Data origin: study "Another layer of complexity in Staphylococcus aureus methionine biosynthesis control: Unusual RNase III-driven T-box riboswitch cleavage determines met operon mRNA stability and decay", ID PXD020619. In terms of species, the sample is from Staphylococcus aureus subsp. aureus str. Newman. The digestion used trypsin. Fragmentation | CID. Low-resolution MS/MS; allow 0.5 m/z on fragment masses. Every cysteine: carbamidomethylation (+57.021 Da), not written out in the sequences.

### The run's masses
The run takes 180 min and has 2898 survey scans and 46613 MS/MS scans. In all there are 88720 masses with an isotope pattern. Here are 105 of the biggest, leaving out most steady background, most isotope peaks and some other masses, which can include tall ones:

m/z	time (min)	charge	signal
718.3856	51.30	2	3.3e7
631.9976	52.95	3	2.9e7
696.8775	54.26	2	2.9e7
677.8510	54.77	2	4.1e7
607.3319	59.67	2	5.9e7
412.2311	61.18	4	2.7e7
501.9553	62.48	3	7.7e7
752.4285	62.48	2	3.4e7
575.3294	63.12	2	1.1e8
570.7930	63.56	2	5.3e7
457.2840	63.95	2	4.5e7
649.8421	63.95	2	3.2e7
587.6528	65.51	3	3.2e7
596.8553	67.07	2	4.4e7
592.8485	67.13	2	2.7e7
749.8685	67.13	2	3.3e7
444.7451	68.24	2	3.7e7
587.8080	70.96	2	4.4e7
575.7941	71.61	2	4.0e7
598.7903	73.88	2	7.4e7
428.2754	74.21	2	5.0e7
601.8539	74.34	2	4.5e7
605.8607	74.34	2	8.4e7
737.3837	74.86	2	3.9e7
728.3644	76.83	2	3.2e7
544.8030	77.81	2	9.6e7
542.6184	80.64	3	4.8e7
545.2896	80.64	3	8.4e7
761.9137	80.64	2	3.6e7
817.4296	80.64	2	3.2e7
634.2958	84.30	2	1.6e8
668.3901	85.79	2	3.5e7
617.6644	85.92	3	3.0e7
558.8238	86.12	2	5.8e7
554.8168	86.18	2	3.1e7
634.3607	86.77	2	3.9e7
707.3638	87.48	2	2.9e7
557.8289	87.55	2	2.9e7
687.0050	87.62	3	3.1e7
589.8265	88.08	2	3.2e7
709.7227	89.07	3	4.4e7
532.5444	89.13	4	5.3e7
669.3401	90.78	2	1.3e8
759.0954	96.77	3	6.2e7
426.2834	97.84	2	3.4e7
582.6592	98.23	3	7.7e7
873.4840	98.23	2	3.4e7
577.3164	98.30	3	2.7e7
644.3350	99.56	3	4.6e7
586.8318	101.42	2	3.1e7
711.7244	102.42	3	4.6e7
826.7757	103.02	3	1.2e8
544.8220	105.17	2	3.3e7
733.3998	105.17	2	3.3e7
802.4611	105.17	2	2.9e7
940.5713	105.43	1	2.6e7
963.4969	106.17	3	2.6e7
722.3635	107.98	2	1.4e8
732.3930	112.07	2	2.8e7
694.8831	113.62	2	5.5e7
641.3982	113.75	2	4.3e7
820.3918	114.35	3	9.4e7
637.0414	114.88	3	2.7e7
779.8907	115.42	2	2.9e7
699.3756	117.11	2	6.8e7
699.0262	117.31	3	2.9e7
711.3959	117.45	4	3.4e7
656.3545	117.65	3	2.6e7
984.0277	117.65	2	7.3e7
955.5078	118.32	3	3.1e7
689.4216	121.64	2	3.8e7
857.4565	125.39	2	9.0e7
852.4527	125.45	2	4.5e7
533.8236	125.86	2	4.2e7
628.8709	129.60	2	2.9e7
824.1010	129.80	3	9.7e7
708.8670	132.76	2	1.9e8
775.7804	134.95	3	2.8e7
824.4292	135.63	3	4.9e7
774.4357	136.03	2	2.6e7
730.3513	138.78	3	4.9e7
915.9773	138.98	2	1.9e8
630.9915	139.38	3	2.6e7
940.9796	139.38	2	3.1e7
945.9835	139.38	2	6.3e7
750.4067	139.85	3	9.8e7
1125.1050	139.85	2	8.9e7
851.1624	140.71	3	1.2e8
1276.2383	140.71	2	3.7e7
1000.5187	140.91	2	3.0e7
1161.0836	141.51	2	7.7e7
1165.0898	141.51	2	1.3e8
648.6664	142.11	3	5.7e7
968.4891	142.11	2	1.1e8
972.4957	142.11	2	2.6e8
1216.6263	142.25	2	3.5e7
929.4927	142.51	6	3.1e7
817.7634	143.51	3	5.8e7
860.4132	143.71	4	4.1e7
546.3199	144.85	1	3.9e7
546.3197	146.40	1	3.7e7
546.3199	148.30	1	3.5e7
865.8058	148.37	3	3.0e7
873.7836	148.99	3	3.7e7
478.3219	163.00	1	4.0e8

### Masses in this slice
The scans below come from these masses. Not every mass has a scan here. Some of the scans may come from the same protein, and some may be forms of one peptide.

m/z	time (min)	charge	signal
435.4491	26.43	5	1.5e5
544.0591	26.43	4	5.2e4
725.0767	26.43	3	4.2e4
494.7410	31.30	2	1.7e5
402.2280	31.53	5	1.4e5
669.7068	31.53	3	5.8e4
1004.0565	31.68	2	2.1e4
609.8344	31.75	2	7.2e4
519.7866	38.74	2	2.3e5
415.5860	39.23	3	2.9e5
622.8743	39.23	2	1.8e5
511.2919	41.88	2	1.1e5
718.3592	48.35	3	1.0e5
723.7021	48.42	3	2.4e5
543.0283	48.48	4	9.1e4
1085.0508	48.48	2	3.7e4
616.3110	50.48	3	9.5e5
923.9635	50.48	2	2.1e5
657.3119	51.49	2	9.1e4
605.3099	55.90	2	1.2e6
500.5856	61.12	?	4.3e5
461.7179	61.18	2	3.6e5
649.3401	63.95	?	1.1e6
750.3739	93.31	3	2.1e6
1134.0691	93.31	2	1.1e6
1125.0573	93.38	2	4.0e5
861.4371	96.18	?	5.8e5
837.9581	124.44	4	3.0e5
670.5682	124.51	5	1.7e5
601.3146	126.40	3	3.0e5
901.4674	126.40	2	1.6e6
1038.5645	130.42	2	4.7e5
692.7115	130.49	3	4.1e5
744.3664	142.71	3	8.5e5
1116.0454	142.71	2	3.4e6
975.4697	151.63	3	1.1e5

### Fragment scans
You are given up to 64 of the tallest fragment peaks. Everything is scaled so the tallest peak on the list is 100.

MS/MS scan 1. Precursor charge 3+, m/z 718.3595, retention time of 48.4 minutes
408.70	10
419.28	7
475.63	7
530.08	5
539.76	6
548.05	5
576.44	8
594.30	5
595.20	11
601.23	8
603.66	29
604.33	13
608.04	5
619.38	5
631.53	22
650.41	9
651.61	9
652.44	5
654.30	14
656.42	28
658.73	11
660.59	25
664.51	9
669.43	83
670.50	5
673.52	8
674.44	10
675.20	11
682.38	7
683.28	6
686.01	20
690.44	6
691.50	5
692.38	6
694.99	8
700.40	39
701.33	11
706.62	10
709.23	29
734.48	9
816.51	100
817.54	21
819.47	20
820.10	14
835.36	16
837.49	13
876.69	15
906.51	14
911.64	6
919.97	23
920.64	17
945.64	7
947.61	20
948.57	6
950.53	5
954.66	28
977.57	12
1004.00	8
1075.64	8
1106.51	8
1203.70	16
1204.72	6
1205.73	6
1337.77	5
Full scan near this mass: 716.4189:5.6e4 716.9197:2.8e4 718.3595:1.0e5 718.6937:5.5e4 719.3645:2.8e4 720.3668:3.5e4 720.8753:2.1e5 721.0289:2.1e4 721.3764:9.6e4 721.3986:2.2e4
Top candidate: ADKSNPSHIGAQMPGSVTEVK
Match confidence: 99%
Protein: Pyruvate carboxylase (pycA, A0A0H3JRU9)
Annotated peaks: 419.28 b8^2, 539.76 b11^2, 656.42 y19^3, 660.59 b13-H2O^2, 669.43 b13^2, 682.38 b7-H2O, 694.99 y20^3, 700.40 b7, 701.33 b7 isotope, 816.51 y8, 817.54 y8 isotope, 819.47 y16^2 or b8-H2O, 837.49 b8, 876.69 y17^2, 919.97 y18^2, 945.64 b19-H2O^2, 947.61 y9, 948.57 y9 isotope, 950.53 b9, 954.66 b19^2, 1004.00 b20^2, 1075.64 y10, 1203.70 y12, 1204.72 y12 isotope, 1337.77 b13

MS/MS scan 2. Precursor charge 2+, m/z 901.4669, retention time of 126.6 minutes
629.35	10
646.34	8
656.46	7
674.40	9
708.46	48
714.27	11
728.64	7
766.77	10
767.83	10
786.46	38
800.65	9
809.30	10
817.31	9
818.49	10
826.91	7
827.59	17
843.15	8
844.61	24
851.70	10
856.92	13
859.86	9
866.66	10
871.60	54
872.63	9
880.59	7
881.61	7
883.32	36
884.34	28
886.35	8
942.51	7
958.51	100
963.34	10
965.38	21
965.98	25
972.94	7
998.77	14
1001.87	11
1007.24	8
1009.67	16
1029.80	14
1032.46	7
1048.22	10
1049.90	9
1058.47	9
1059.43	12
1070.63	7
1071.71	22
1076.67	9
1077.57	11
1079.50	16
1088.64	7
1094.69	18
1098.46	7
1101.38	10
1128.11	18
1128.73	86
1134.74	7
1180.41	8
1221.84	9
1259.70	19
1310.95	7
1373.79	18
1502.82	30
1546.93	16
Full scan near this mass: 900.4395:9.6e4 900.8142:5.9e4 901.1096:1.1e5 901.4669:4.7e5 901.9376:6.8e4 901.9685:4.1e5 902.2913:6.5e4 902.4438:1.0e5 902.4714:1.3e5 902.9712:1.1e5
Top candidate: LWENMGLSYPELITK(+8)
Match confidence: 99%
Protein: D-alanine--D-alanine ligase (ddl, A6QIS7)
Annotated peaks: 646.34 a5, 656.46 b5-H2O, 674.40 b5, 708.46 y6, 714.27 b6-NH3, 844.61 b7, 871.60 y7, 872.63 y7 isotope, 958.51 y8, 1071.71 y9, 1076.67 b9-H2O, 1077.57 b9-NH3, 1094.69 b9, 1128.73 y10, 1259.70 y11, 1373.79 y12, 1502.82 y13, 1546.93 b13

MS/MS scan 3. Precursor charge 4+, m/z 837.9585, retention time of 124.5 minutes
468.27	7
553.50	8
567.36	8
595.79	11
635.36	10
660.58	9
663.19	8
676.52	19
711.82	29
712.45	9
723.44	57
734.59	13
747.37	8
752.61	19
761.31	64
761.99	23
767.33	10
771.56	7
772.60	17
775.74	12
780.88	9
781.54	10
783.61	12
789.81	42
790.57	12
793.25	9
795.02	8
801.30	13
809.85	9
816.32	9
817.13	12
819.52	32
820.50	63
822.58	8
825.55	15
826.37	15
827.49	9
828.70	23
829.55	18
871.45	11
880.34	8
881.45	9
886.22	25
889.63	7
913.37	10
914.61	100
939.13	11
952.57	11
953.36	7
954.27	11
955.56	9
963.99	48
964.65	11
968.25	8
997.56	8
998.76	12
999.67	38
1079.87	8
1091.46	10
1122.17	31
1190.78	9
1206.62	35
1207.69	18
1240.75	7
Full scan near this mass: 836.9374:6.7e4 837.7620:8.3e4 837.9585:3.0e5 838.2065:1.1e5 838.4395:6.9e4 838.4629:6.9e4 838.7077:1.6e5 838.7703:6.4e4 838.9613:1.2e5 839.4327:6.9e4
Top candidate: K(+8)IEHGPLPLINMAVGIPDGPTPQGIIDHFQK(+8)
Match confidence: 99%
Protein: Aminotransferase (NWMN_2460, A0A0H3KF73)
Annotated peaks: 567.36 y4, 595.79 y10^2, 676.52 b12^2, 711.82 b13^2, 723.44 y13^2, 761.31 b14^2, 783.61 b7, 789.81 b15^2, 880.34 b8, 886.22 y16^2 or b17-H2O^2, 914.61 y17^2, 952.57 b18^2, 963.99 y18^2, 999.67 y19^2, 1122.17 y21^2, 1190.78 y10

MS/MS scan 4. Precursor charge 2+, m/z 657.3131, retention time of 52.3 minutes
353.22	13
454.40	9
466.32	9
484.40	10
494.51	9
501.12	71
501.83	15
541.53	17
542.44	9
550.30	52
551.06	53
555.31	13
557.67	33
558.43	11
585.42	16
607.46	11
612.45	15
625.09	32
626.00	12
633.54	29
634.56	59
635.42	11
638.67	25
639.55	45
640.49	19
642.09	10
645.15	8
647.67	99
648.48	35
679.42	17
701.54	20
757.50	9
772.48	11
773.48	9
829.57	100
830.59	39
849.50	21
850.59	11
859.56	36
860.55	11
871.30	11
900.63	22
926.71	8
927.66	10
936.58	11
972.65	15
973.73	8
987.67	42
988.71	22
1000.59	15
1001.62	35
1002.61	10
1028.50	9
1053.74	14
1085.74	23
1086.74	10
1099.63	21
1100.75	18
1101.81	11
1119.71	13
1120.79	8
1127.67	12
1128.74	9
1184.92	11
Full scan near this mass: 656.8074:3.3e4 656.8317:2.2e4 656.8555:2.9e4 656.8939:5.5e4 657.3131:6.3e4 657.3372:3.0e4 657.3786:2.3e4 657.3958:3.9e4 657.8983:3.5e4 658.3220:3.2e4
Top candidate: TIYYAM(ox)NGQAR(+10)
Match confidence: 35%
Protein: Pyruvate carboxylase (pycA, A0A0H3JRU9), if the peptide is right
Annotated peaks: 550.30 y9^2, 555.31 y5, 612.45 b5, 936.58 y8, 1099.63 y9, 1100.75 y9 isotope

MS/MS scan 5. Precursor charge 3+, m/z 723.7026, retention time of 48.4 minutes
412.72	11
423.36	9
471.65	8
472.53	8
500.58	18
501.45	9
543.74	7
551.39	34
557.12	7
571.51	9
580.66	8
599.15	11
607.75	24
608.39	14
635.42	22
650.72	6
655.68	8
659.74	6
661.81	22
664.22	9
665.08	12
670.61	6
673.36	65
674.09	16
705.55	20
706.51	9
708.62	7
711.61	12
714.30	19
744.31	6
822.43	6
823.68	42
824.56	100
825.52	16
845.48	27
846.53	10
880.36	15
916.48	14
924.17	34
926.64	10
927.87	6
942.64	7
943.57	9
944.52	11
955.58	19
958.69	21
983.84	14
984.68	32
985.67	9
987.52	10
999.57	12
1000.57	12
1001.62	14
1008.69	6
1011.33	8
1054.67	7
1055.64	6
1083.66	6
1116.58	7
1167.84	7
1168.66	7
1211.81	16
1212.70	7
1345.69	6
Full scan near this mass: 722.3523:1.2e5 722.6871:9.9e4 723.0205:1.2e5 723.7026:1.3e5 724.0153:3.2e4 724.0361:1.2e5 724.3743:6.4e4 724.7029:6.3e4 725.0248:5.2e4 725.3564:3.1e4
Top candidate: ADK(+8)SNPSHIGAQMPGSVTEVK(+8)
Match confidence: 99%
Protein: Pyruvate carboxylase (pycA, A0A0H3JRU9)
Annotated peaks: 423.36 b8^2, 607.75 b12^2, 661.81 y19^3, 670.61 y6, 673.36 b13^2, 823.68 y16^2, 824.56 y8, 825.52 y8 isotope, 845.48 b8, 846.53 b8 isotope, 924.17 y18^2, 955.58 y9, 958.69 b19^2 or b9, 1083.66 y10, 1211.81 y12, 1212.70 y12 isotope, 1345.69 b13

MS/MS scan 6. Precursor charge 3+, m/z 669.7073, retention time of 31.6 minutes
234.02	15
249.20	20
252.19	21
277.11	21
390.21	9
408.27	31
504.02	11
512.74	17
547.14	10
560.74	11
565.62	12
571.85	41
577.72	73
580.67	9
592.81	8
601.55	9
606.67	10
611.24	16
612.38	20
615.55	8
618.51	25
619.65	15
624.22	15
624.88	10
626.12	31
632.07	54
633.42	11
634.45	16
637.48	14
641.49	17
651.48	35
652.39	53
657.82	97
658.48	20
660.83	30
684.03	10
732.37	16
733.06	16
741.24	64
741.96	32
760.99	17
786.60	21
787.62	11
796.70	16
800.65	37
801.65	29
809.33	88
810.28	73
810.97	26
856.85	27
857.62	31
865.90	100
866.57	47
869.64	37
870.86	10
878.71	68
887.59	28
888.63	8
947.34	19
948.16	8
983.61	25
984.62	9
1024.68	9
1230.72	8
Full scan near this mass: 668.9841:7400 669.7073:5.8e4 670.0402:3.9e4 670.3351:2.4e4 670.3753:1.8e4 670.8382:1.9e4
Top candidate: IYIK(+8)DENVHTNANVK(+8)PK(+8)
Match confidence: 99%
Protein: Pyruvate carboxylase (pycA, A0A0H3JRU9)
Annotated peaks: 249.20 a2, 252.19 y2, 277.11 b2, 390.21 b3, 408.27 b10^3, 512.74 y9^2, 560.74 b9^2, 577.72 y15^3, 601.55 y5, 611.24 b10^2, 618.51 b16^3, 632.07 y16^3, 641.49 b5, 684.03 y12^2, 741.24 y13^2, 760.99 b13^2, 786.60 y7, 787.62 y7 isotope, 809.33 y14^2, 865.90 y15^2, 869.64 b15-H2O^2, 878.71 b15^2, 887.59 y8, 888.63 y8 isotope, 983.61 b8, 984.62 b8 isotope, 1024.68 y9

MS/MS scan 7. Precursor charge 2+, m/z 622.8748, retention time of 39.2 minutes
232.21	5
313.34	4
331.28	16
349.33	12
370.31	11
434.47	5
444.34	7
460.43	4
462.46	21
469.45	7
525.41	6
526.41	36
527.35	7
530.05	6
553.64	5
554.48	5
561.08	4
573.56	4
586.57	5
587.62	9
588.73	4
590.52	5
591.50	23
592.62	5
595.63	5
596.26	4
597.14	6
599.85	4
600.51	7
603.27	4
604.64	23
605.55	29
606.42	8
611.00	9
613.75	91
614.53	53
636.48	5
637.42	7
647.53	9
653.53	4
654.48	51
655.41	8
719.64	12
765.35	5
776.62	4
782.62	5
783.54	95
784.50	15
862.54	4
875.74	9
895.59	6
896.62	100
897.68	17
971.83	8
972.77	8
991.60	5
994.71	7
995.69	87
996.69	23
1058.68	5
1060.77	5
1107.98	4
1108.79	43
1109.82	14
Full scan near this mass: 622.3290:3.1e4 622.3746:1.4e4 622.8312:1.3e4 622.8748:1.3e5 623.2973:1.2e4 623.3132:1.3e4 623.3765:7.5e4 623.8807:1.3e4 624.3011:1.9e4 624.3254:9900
Top candidate: K(+8)LVIEQGVNAR(+10)
Match confidence: 99%
Protein: D-alanine--D-alanine ligase (ddl, A6QIS7)
Annotated peaks: 331.28 b3-H2O, 349.33 b3, 370.31 y3, 434.47 a4, 462.46 b4, 469.45 y4, 526.41 y5, 527.35 y5 isotope, 573.56 b5-H2O, 591.50 b5, 592.62 b5 isotope, 613.75 precursor-H2O^2, 636.48 y6-H2O, 637.42 y6-NH3, 654.48 y6, 655.41 y6 isotope, 719.64 b6, 776.62 b7, 783.54 y7, 784.50 y7 isotope, 875.74 b8, 896.62 y8, 897.68 y8 isotope, 971.83 b9-H2O, 972.77 b9-NH3, 995.69 y9, 996.69 y9 isotope, 1060.77 b10, 1108.79 y10, 1109.82 y10 isotope

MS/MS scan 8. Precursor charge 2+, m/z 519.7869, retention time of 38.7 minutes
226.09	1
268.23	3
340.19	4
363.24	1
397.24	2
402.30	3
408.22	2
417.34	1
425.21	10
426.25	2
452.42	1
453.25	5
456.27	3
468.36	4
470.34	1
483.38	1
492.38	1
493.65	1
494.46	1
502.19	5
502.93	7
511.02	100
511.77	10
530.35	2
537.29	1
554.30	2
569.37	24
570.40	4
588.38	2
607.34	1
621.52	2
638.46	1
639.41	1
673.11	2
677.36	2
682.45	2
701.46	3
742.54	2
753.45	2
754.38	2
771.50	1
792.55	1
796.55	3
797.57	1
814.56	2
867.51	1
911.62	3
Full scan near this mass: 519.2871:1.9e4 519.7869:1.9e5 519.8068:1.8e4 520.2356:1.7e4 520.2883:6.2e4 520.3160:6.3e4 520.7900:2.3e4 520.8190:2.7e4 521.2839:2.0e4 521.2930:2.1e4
Top candidate: QNNITAEIK(+8)
Match confidence: 99%
Protein: D-alanine--D-alanine ligase (ddl, A6QIS7)
Annotated peaks: 268.23 y2, 340.19 b3-NH3, 397.24 y3, 453.25 b4-NH3, 468.36 y4, 511.02 precursor-H2O^2, 511.77 precursor-NH3^2, 554.30 b5-NH3, 569.37 y5, 570.40 y5 isotope, 682.45 y6, 754.38 b7-NH3, 796.55 y7, 797.57 y7 isotope

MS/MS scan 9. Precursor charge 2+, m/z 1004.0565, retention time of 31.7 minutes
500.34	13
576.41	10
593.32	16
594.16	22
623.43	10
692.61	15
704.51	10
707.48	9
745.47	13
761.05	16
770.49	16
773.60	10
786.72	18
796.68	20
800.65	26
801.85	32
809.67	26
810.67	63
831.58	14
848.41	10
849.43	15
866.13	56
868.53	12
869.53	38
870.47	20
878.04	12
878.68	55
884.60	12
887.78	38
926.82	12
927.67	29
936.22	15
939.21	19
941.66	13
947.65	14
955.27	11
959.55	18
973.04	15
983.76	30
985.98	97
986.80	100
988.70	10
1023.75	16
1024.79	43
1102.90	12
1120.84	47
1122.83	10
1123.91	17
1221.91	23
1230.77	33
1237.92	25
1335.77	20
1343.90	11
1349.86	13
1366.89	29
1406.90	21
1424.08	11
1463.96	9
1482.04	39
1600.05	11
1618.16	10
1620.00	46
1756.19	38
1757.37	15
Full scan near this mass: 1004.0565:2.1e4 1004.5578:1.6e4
Same neutral mass as scan 6, in a different charge state and at about the same time. The peaks in common include that scan's b8, b13^2, b15^2, y7, y8, y9, y14^2 and y15^2.
Top candidate: IYIK(+8)DENVHTNANVK(+8)PK(+8)
Match confidence: 99%
Protein: Pyruvate carboxylase (pycA, A0A0H3JRU9)
Annotated peaks: 761.05 b13^2, 770.49 b6, 786.72 y7, 809.67 y14^2, 810.67 b14^2, 866.13 y15^2, 878.68 b15^2, 884.60 b7, 887.78 y8, 947.65 y16^2, 983.76 b8, 1024.79 y9, 1120.84 b9, 1123.91 y10, 1221.91 b10, 1237.92 y11, 1335.77 b11, 1366.89 y12, 1406.90 b12, 1463.96 y13-H2O, 1482.04 y13, 1600.05 y14-H2O, 1618.16 y14, 1620.00 b14, 1756.19 b15, 1757.37 b15 isotope

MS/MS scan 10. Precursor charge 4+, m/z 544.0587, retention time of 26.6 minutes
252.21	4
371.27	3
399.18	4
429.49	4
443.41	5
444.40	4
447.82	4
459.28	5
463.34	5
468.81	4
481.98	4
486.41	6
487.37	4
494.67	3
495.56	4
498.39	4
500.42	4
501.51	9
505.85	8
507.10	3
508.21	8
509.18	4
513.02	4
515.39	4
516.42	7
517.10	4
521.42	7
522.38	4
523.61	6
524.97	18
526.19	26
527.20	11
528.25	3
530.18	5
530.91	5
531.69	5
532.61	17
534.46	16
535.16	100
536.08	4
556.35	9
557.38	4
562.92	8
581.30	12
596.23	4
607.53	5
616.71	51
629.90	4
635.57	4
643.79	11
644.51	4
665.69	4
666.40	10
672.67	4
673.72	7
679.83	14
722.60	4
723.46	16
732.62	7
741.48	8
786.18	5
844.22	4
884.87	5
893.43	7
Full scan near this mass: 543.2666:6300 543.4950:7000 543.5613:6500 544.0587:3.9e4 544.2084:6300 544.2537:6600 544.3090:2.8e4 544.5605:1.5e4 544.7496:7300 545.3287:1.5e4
Relative to scan 6, the neutral mass is about 166.11 Da heavier. Shifted by that mass, divided by the ion's charge: that scan's b2 to 443.41 (b3 here), b3 to 556.35 (b4 here), b9^2 to 643.79 (b10^2 here).
Top candidate: R(+10)IYIK(+8)DENVHTNANVK(+8)PK(+8)
Match confidence: 99%
Protein: Pyruvate carboxylase (pycA, A0A0H3JRU9)
Annotated peaks: 443.41 b3, 501.51 b12^3, 524.97 b13^3, 526.19 b8^2, 556.35 b4, 557.38 b4 isotope, 643.79 b10^2

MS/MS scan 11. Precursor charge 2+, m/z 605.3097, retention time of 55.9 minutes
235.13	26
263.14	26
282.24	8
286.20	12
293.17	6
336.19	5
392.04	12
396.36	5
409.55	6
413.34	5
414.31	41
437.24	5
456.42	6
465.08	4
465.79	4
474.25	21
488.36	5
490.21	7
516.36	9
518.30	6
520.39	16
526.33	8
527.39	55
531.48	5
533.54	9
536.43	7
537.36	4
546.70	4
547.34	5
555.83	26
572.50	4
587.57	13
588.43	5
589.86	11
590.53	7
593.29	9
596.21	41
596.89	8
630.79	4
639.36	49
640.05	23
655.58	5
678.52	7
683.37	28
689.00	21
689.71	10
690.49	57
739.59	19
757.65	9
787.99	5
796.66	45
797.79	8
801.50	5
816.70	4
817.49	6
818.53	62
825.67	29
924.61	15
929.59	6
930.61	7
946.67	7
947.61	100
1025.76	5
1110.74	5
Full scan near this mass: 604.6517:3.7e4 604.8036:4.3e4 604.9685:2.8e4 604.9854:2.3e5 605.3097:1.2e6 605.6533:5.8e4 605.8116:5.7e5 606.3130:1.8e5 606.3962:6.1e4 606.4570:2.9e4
Top candidate: VYEQYIQTR(+10)
Match confidence: 99%
Protein: Pyruvate carboxylase (pycA, A0A0H3JRU9)
Annotated peaks: 235.13 a2, 263.14 b2, 286.20 y2, 392.04 b3, 396.36 y3-H2O, 414.31 y3, 474.25 y7^2, 520.39 b4, 527.39 y4, 555.83 y8^2, 596.21 precursor-H2O^2, 683.37 b5, 690.49 y5, 796.66 b6, 797.79 b6 isotope, 801.50 y6-NH3, 818.53 y6, 924.61 b7, 929.59 y7-H2O, 930.61 y7-NH3, 947.61 y7, 1025.76 b8, 1110.74 y8

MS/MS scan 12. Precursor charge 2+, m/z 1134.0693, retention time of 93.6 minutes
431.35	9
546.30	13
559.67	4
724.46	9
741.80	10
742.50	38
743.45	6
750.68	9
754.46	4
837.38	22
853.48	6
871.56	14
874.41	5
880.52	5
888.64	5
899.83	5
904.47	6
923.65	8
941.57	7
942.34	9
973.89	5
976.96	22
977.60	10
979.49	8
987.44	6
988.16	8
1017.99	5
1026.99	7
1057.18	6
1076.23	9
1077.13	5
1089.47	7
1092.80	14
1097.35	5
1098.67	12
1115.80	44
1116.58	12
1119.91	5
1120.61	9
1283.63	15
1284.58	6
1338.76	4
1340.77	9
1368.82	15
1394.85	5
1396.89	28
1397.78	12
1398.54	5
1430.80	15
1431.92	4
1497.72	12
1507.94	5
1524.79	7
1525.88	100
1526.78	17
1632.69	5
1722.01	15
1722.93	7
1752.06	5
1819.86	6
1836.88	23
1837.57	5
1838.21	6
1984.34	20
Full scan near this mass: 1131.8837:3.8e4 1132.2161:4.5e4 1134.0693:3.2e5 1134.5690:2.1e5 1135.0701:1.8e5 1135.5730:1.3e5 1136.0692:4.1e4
Top candidate: GQEALTAR(+10)PGEYLEPVDFEK(+8)
Match confidence: 99%
Protein: Pyruvate carboxylase (pycA, A0A0H3JRU9)
Annotated peaks: 431.35 y3, 546.30 y4, 724.46 y6-H2O, 742.50 y6, 743.45 y6 isotope, 837.38 b8, 853.48 y7-H2O, 871.56 y7, 941.57 y16^2, 976.96 y17^2, 1057.18 b19^2, 1120.61 b11, 1283.63 b12, 1284.58 b12 isotope, 1368.82 a13, 1396.89 b13, 1397.78 b13 isotope, 1430.80 y12, 1431.92 y12 isotope, 1507.94 b14-H2O, 1525.88 b14, 1526.78 b14 isotope, 1722.01 b16, 1722.93 b16 isotope, 1752.06 y15-NH3, 1819.86 b17-NH3, 1836.88 b17

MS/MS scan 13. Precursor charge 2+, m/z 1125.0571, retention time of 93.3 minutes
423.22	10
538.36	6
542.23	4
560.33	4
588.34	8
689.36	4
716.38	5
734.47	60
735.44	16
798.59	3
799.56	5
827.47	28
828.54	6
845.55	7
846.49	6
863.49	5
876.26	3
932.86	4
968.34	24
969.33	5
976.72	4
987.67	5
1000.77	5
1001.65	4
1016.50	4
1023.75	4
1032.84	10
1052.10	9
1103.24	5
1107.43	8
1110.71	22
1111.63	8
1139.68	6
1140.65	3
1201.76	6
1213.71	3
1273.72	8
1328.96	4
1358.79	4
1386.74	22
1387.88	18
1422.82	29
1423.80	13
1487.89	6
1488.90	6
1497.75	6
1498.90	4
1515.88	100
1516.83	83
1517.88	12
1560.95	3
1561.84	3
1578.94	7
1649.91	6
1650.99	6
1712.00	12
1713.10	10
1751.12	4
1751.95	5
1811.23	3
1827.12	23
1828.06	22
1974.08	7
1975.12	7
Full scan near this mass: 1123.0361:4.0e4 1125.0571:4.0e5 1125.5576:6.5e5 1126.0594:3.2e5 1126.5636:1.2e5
Top candidate: GQEALTARPGEYLEPVDFEK
Match confidence: 99%
Protein: Pyruvate carboxylase (pycA, A0A0H3JRU9)
Annotated peaks: 423.22 y3, 538.36 y4, 716.38 y6-H2O, 734.47 y6, 735.44 y6 isotope, 799.56 a8, 827.47 b8, 828.54 b8 isotope, 845.55 y7-H2O, 863.49 y7, 876.26 y15^2, 968.34 y17^2, 976.72 y8, 1032.84 y18^2, 1052.10 b19^2, 1110.71 b11, 1111.63 b11 isotope, 1139.68 y9, 1140.65 y9 isotope, 1273.72 b12, 1358.79 a13, 1386.74 b13, 1387.88 b13 isotope, 1422.82 y12, 1423.80 y12 isotope, 1487.89 a14, 1497.75 b14-H2O, 1515.88 b14, 1516.83 b14 isotope, 1560.95 y13-H2O, 1578.94 y13, 1649.91 y14, 1650.99 y14 isotope, 1712.00 b16, 1713.10 b16 isotope, 1751.12 y15, 1827.12 b17, 1828.06 b17 isotope, 1974.08 b18, 1975.12 b18 isotope

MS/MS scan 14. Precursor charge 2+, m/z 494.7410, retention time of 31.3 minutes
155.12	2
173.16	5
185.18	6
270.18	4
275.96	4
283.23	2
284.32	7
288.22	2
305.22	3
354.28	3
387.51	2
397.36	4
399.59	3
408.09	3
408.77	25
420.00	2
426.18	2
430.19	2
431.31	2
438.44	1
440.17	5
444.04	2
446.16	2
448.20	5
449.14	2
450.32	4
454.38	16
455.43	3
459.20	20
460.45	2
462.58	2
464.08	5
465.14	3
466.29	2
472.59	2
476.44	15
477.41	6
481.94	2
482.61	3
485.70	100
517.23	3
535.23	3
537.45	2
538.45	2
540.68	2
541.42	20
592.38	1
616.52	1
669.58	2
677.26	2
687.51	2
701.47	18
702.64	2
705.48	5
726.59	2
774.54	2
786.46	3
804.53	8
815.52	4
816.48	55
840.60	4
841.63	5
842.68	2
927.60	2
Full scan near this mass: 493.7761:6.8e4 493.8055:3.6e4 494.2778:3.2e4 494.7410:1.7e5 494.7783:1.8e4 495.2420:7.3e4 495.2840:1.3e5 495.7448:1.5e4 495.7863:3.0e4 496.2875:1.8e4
Top candidate: ATDCSGLVR(+10)
Match confidence: 99%
Protein: D-alanine--D-alanine ligase (ddl, A6QIS7)
Annotated peaks: 173.16 b2, 185.18 y1, 270.18 b3-H2O, 284.32 y2, 397.36 y3, 408.77 y7^2, 448.20 b4, 449.14 b4 isotope, 454.38 y4, 455.43 y4 isotope, 459.20 y8^2, 485.70 precursor-H2O^2, 517.23 b5-H2O, 535.23 b5, 541.42 y5, 701.47 y6, 702.64 y6 isotope, 705.48 b7, 786.46 b8-H2O, 804.53 b8, 816.48 y7

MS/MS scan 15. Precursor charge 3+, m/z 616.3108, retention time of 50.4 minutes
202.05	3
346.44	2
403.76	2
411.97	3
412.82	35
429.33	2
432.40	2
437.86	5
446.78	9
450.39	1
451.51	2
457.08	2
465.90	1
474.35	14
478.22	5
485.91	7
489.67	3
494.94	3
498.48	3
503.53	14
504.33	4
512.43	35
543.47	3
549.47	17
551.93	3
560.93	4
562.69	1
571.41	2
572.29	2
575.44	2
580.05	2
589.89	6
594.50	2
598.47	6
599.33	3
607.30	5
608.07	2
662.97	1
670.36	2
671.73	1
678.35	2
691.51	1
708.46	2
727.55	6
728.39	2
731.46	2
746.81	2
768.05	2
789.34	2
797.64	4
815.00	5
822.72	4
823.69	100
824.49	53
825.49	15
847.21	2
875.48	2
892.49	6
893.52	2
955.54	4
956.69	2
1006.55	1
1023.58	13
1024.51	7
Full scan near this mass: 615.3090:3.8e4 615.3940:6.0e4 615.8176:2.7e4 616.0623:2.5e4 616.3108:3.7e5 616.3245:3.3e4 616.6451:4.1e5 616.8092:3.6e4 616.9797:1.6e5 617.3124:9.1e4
Compared with scan 5, the neutral mass is about 322.18 Da lighter. Shared peaks include scan 5's y6, y8, y9 and y16^2. Moved by the same mass, divided by the ion's charge: scan 5's b12^2 to 446.78 (b9^2 here), b13 to 1023.58 (b10 here), b13^2 to 512.43 (b10^2 here).
Top candidate: SNPSHIGAQMPGSVTEVK(+8)
Match confidence: 99%
Protein: Pyruvate carboxylase (pycA, A0A0H3JRU9)
Annotated peaks: 202.05 b2, 412.82 y8^2, 437.86 b9-H2O^2, 446.78 b9^2, 478.22 y9^2, 503.53 b10-H2O^2, 512.43 b10^2, 549.47 y16^3, 551.93 b11-H2O^2, 560.93 b11^2, 670.36 y6, 727.55 y7, 728.39 y7 isotope, 731.46 y14^2, 797.64 b16^2, 823.69 y16^2, 824.49 y8, 825.49 y8 isotope, 875.48 b9-NH3, 892.49 b9, 893.52 b9 isotope, 955.54 y9, 956.69 y9 isotope, 1023.58 b10, 1024.51 b10 isotope

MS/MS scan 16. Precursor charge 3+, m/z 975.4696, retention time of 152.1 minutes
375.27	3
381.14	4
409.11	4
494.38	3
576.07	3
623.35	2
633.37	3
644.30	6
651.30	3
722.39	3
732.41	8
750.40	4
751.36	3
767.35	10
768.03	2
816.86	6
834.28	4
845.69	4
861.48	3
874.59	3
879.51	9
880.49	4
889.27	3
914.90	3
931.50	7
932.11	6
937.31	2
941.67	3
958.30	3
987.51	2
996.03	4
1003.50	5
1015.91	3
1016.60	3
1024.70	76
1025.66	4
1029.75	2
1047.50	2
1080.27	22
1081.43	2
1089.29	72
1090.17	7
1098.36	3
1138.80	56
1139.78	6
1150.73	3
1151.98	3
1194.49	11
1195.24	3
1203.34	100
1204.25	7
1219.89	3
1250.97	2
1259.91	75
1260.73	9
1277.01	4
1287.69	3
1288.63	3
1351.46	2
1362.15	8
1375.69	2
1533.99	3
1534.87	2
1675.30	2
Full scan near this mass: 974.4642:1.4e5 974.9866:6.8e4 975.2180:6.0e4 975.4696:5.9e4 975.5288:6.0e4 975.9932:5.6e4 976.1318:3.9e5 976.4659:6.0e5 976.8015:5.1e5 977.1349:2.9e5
Top candidate: unassigned

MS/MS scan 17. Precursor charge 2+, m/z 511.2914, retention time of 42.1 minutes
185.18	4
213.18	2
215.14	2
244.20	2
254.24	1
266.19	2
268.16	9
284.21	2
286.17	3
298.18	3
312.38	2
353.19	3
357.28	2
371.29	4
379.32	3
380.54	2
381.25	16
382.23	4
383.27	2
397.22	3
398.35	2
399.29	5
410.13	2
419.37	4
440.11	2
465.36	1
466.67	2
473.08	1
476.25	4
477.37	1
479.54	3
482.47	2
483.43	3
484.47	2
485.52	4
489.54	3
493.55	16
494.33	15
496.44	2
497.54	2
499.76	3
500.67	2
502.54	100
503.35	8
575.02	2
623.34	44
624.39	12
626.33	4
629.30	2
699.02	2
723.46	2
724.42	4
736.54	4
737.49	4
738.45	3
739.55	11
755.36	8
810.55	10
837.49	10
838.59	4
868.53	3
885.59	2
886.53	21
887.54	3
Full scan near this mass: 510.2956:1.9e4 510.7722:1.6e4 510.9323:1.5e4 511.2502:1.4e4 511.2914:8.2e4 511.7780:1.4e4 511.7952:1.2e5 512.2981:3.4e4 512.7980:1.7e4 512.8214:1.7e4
Top candidate: ALTIPENQK(+8)
Match confidence: 99%
Protein: Aminotransferase (NWMN_2460, A0A0H3KF73)
Annotated peaks: 185.18 b2, 266.19 y2-NH3, 268.16 b3-H2O, 286.17 b3, 371.29 a4, 379.32 y3-H2O, 381.25 b4-H2O, 382.23 b4-H2O isotope, 397.22 y3, 399.29 b4, 419.37 y7^2, 502.54 precursor-H2O^2, 623.34 y5, 624.39 y5 isotope, 736.54 y6, 739.55 b7, 837.49 y7, 838.59 y7 isotope

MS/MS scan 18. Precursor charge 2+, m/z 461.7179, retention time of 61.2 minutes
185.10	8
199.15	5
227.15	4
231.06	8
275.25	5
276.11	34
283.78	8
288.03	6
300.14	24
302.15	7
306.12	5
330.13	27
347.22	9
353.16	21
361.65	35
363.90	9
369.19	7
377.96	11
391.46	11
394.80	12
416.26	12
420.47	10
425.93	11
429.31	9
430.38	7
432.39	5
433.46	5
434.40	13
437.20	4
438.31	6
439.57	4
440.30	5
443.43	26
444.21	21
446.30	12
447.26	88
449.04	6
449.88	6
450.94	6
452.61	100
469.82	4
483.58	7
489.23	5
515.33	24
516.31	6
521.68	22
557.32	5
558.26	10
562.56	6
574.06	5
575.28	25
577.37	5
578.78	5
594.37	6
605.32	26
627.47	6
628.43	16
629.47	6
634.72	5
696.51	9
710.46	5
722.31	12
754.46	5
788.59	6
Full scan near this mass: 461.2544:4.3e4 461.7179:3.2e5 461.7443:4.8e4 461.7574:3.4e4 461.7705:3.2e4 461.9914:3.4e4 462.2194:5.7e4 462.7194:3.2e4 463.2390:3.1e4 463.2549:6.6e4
Top candidate: EAFQFDR(+10)
Match confidence: 99%
Protein: D-alanine--D-alanine ligase (ddl, A6QIS7)
Annotated peaks: 185.10 y1, 300.14 y2, 330.13 b3-H2O, 361.65 y5^2, 429.31 y3-H2O, 447.26 y3, 452.61 precursor-H2O^2, 557.32 y4-H2O, 558.26 y4-NH3, 575.28 y4, 605.32 b5-H2O, 722.31 y5

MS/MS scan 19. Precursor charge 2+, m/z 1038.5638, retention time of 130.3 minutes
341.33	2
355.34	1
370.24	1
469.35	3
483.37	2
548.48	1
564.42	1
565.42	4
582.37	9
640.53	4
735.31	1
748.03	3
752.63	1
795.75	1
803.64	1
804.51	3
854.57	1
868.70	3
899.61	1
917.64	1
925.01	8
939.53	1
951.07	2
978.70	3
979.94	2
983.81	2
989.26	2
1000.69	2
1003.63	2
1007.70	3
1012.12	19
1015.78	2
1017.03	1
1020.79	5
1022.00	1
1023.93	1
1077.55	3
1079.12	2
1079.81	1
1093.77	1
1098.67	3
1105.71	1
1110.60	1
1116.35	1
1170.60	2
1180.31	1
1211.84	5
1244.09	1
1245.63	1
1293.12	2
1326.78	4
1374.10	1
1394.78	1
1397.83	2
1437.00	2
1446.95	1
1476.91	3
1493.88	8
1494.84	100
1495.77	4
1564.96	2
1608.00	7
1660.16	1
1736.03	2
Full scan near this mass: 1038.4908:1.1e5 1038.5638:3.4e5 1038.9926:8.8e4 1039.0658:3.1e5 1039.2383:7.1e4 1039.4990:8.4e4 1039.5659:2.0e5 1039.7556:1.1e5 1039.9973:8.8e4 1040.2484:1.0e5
Top candidate: VQLQIPADLDEDVQLTLR(+10)
Match confidence: 99%
Protein: D-alanine--D-alanine ligase (ddl, A6QIS7)
Annotated peaks: 469.35 b4, 565.42 b5-NH3, 582.37 b5, 640.53 y5, 748.03 y13^2, 804.51 y14^2, 854.57 y7, 868.70 y15^2, 925.01 y16^2, 978.70 b9, 983.81 y8, 989.26 y17^2, 1098.67 y9, 1211.84 y10, 1326.78 y11, 1476.91 y13-H2O, 1494.84 y13, 1495.77 y13 isotope, 1608.00 y14

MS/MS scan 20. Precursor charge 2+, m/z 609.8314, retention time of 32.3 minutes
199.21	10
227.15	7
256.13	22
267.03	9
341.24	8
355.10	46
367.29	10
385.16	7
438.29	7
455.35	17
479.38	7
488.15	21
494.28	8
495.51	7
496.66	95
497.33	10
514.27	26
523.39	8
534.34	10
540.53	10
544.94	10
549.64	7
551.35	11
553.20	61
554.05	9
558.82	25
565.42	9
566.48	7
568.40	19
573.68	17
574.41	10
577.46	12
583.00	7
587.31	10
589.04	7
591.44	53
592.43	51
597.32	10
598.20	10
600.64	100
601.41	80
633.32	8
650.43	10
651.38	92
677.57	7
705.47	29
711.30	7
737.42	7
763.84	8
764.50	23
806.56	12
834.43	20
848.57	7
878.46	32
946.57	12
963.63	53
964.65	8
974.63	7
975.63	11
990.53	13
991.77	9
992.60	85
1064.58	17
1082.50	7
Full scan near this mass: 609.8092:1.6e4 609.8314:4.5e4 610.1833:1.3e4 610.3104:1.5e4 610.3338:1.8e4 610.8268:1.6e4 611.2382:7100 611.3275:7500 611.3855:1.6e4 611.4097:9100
Top candidate: LLNNIHEETK(+8)
Match confidence: 99%
Protein: Putative ABC transporter ATP-binding protein SAV2684 (SAV2684, Q99QV7)
Annotated peaks: 199.21 a2, 227.15 b2, 256.13 y2, 341.24 b3, 367.29 y3-H2O, 385.16 y3, 438.29 b4-NH3, 455.35 b4, 496.66 y8^2, 514.27 y4, 551.35 b5-NH3, 553.20 y9^2, 568.40 b5, 600.64 precursor-H2O^2, 633.32 y5-H2O, 651.38 y5, 705.47 b6, 764.50 y6, 806.56 a7, 834.43 b7, 878.46 y7, 946.57 b8-NH3, 963.63 b8, 964.65 b8 isotope, 974.63 y8-H2O, 992.60 y8, 1064.58 b9

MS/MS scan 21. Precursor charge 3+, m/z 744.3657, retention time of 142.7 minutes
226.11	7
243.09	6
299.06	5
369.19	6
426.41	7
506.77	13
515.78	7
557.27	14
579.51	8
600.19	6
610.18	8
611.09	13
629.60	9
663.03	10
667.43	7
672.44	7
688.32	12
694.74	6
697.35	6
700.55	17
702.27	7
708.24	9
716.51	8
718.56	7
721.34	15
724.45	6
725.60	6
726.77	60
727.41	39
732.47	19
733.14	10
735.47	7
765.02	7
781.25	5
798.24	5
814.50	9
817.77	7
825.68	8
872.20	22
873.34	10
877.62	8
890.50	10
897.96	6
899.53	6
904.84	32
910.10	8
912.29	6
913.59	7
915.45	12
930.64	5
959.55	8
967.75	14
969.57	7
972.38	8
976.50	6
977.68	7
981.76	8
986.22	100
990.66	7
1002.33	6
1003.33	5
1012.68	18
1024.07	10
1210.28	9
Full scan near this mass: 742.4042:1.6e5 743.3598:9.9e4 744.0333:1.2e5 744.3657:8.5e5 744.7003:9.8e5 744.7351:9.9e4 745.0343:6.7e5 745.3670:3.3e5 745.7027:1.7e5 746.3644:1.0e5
Top candidate: NQYGNLSLLDTPTFFFGMR(+10)
Match confidence: 99%
Protein: Pyruvate carboxylase (pycA, A0A0H3JRU9)
Annotated peaks: 226.11 b2-NH3, 243.09 b2, 506.77 y8^2, 557.27 y9^2, 610.18 b11^2, 667.43 y5, 672.44 b6-H2O, 700.55 b13-H2O^2, 727.41 y12^2, 814.50 y6, 890.50 b8, 913.59 y16^2, 915.45 y7, 986.22 y17-H2O^2, 1012.68 y8, 1024.07 b18^2

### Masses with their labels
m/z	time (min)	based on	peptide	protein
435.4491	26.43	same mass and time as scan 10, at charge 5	R(+10)IYIK(+8)DENVHTNANVK(+8)PK(+8)	pycA
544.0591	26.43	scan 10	R(+10)IYIK(+8)DENVHTNANVK(+8)PK(+8)	pycA
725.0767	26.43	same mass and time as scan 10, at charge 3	R(+10)IYIK(+8)DENVHTNANVK(+8)PK(+8)	pycA
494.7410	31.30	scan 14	ATDCSGLVR(+10)	ddl
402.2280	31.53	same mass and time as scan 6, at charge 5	IYIK(+8)DENVHTNANVK(+8)PK(+8)	pycA
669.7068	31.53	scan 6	IYIK(+8)DENVHTNANVK(+8)PK(+8)	pycA
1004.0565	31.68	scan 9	IYIK(+8)DENVHTNANVK(+8)PK(+8)	pycA
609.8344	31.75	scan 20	LLNNIHEETK(+8)	SAV2684
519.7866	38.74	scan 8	QNNITAEIK(+8)	ddl
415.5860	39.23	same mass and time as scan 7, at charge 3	K(+8)LVIEQGVNAR(+10)	ddl
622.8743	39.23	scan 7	K(+8)LVIEQGVNAR(+10)	ddl
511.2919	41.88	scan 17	ALTIPENQK(+8)	Aminotransferase (A0A0H3KF73)
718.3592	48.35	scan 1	ADKSNPSHIGAQMPGSVTEVK	pycA
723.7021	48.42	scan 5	ADK(+8)SNPSHIGAQMPGSVTEVK(+8)	pycA
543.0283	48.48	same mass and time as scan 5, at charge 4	ADK(+8)SNPSHIGAQMPGSVTEVK(+8)	pycA
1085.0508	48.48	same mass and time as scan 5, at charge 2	ADK(+8)SNPSHIGAQMPGSVTEVK(+8)	pycA
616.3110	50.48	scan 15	SNPSHIGAQMPGSVTEVK(+8)	pycA
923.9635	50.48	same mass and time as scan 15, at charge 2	SNPSHIGAQMPGSVTEVK(+8)	pycA
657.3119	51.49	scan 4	TIYYAM(ox)NGQAR(+10) (only a guess)	pycA, if the peptide is right
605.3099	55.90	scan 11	VYEQYIQTR(+10)	pycA
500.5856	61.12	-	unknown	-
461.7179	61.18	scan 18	EAFQFDR(+10)	ddl
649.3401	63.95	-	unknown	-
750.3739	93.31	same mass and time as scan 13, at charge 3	GQEALTARPGEYLEPVDFEK	pycA
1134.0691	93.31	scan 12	GQEALTAR(+10)PGEYLEPVDFEK(+8)	pycA
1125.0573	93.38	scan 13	GQEALTARPGEYLEPVDFEK	pycA
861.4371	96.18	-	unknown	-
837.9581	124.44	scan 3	K(+8)IEHGPLPLINMAVGIPDGPTPQGIIDHFQK(+8)	Aminotransferase (A0A0H3KF73)
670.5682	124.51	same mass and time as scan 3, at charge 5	K(+8)IEHGPLPLINMAVGIPDGPTPQGIIDHFQK(+8)	Aminotransferase (A0A0H3KF73)
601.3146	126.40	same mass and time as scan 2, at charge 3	LWENMGLSYPELITK(+8)	ddl
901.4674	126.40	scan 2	LWENMGLSYPELITK(+8)	ddl
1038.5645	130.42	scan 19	VQLQIPADLDEDVQLTLR(+10)	ddl
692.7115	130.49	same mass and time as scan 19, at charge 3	VQLQIPADLDEDVQLTLR(+10)	ddl
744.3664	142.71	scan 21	NQYGNLSLLDTPTFFFGMR(+10)	pycA
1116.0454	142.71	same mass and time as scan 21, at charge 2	NQYGNLSLLDTPTFFFGMR(+10)	pycA
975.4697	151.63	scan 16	unknown	-

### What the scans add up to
- Scans 1, 5, 6, 9, 10, 11, 12, 13, 15 and 21: 7 peptides of Pyruvate carboxylase (pycA, A0A0H3JRU9). These scans cover residues 938-957, 984-1011 and 1054-1092 of its 1150 residues. Scan 4 may belong here too.
- Scans 2, 7, 8, 14, 18 and 19: 6 peptides of D-alanine--D-alanine ligase (ddl, A6QIS7). These scans cover residues 52-60, 202-219, 257-274, 283-291 and 322-336 of its 356 residues.
- Scans 3 and 17: 2 peptides of Aminotransferase (NWMN_2460, A0A0H3KF73). These scans cover residues 21-60 of its 384 residues.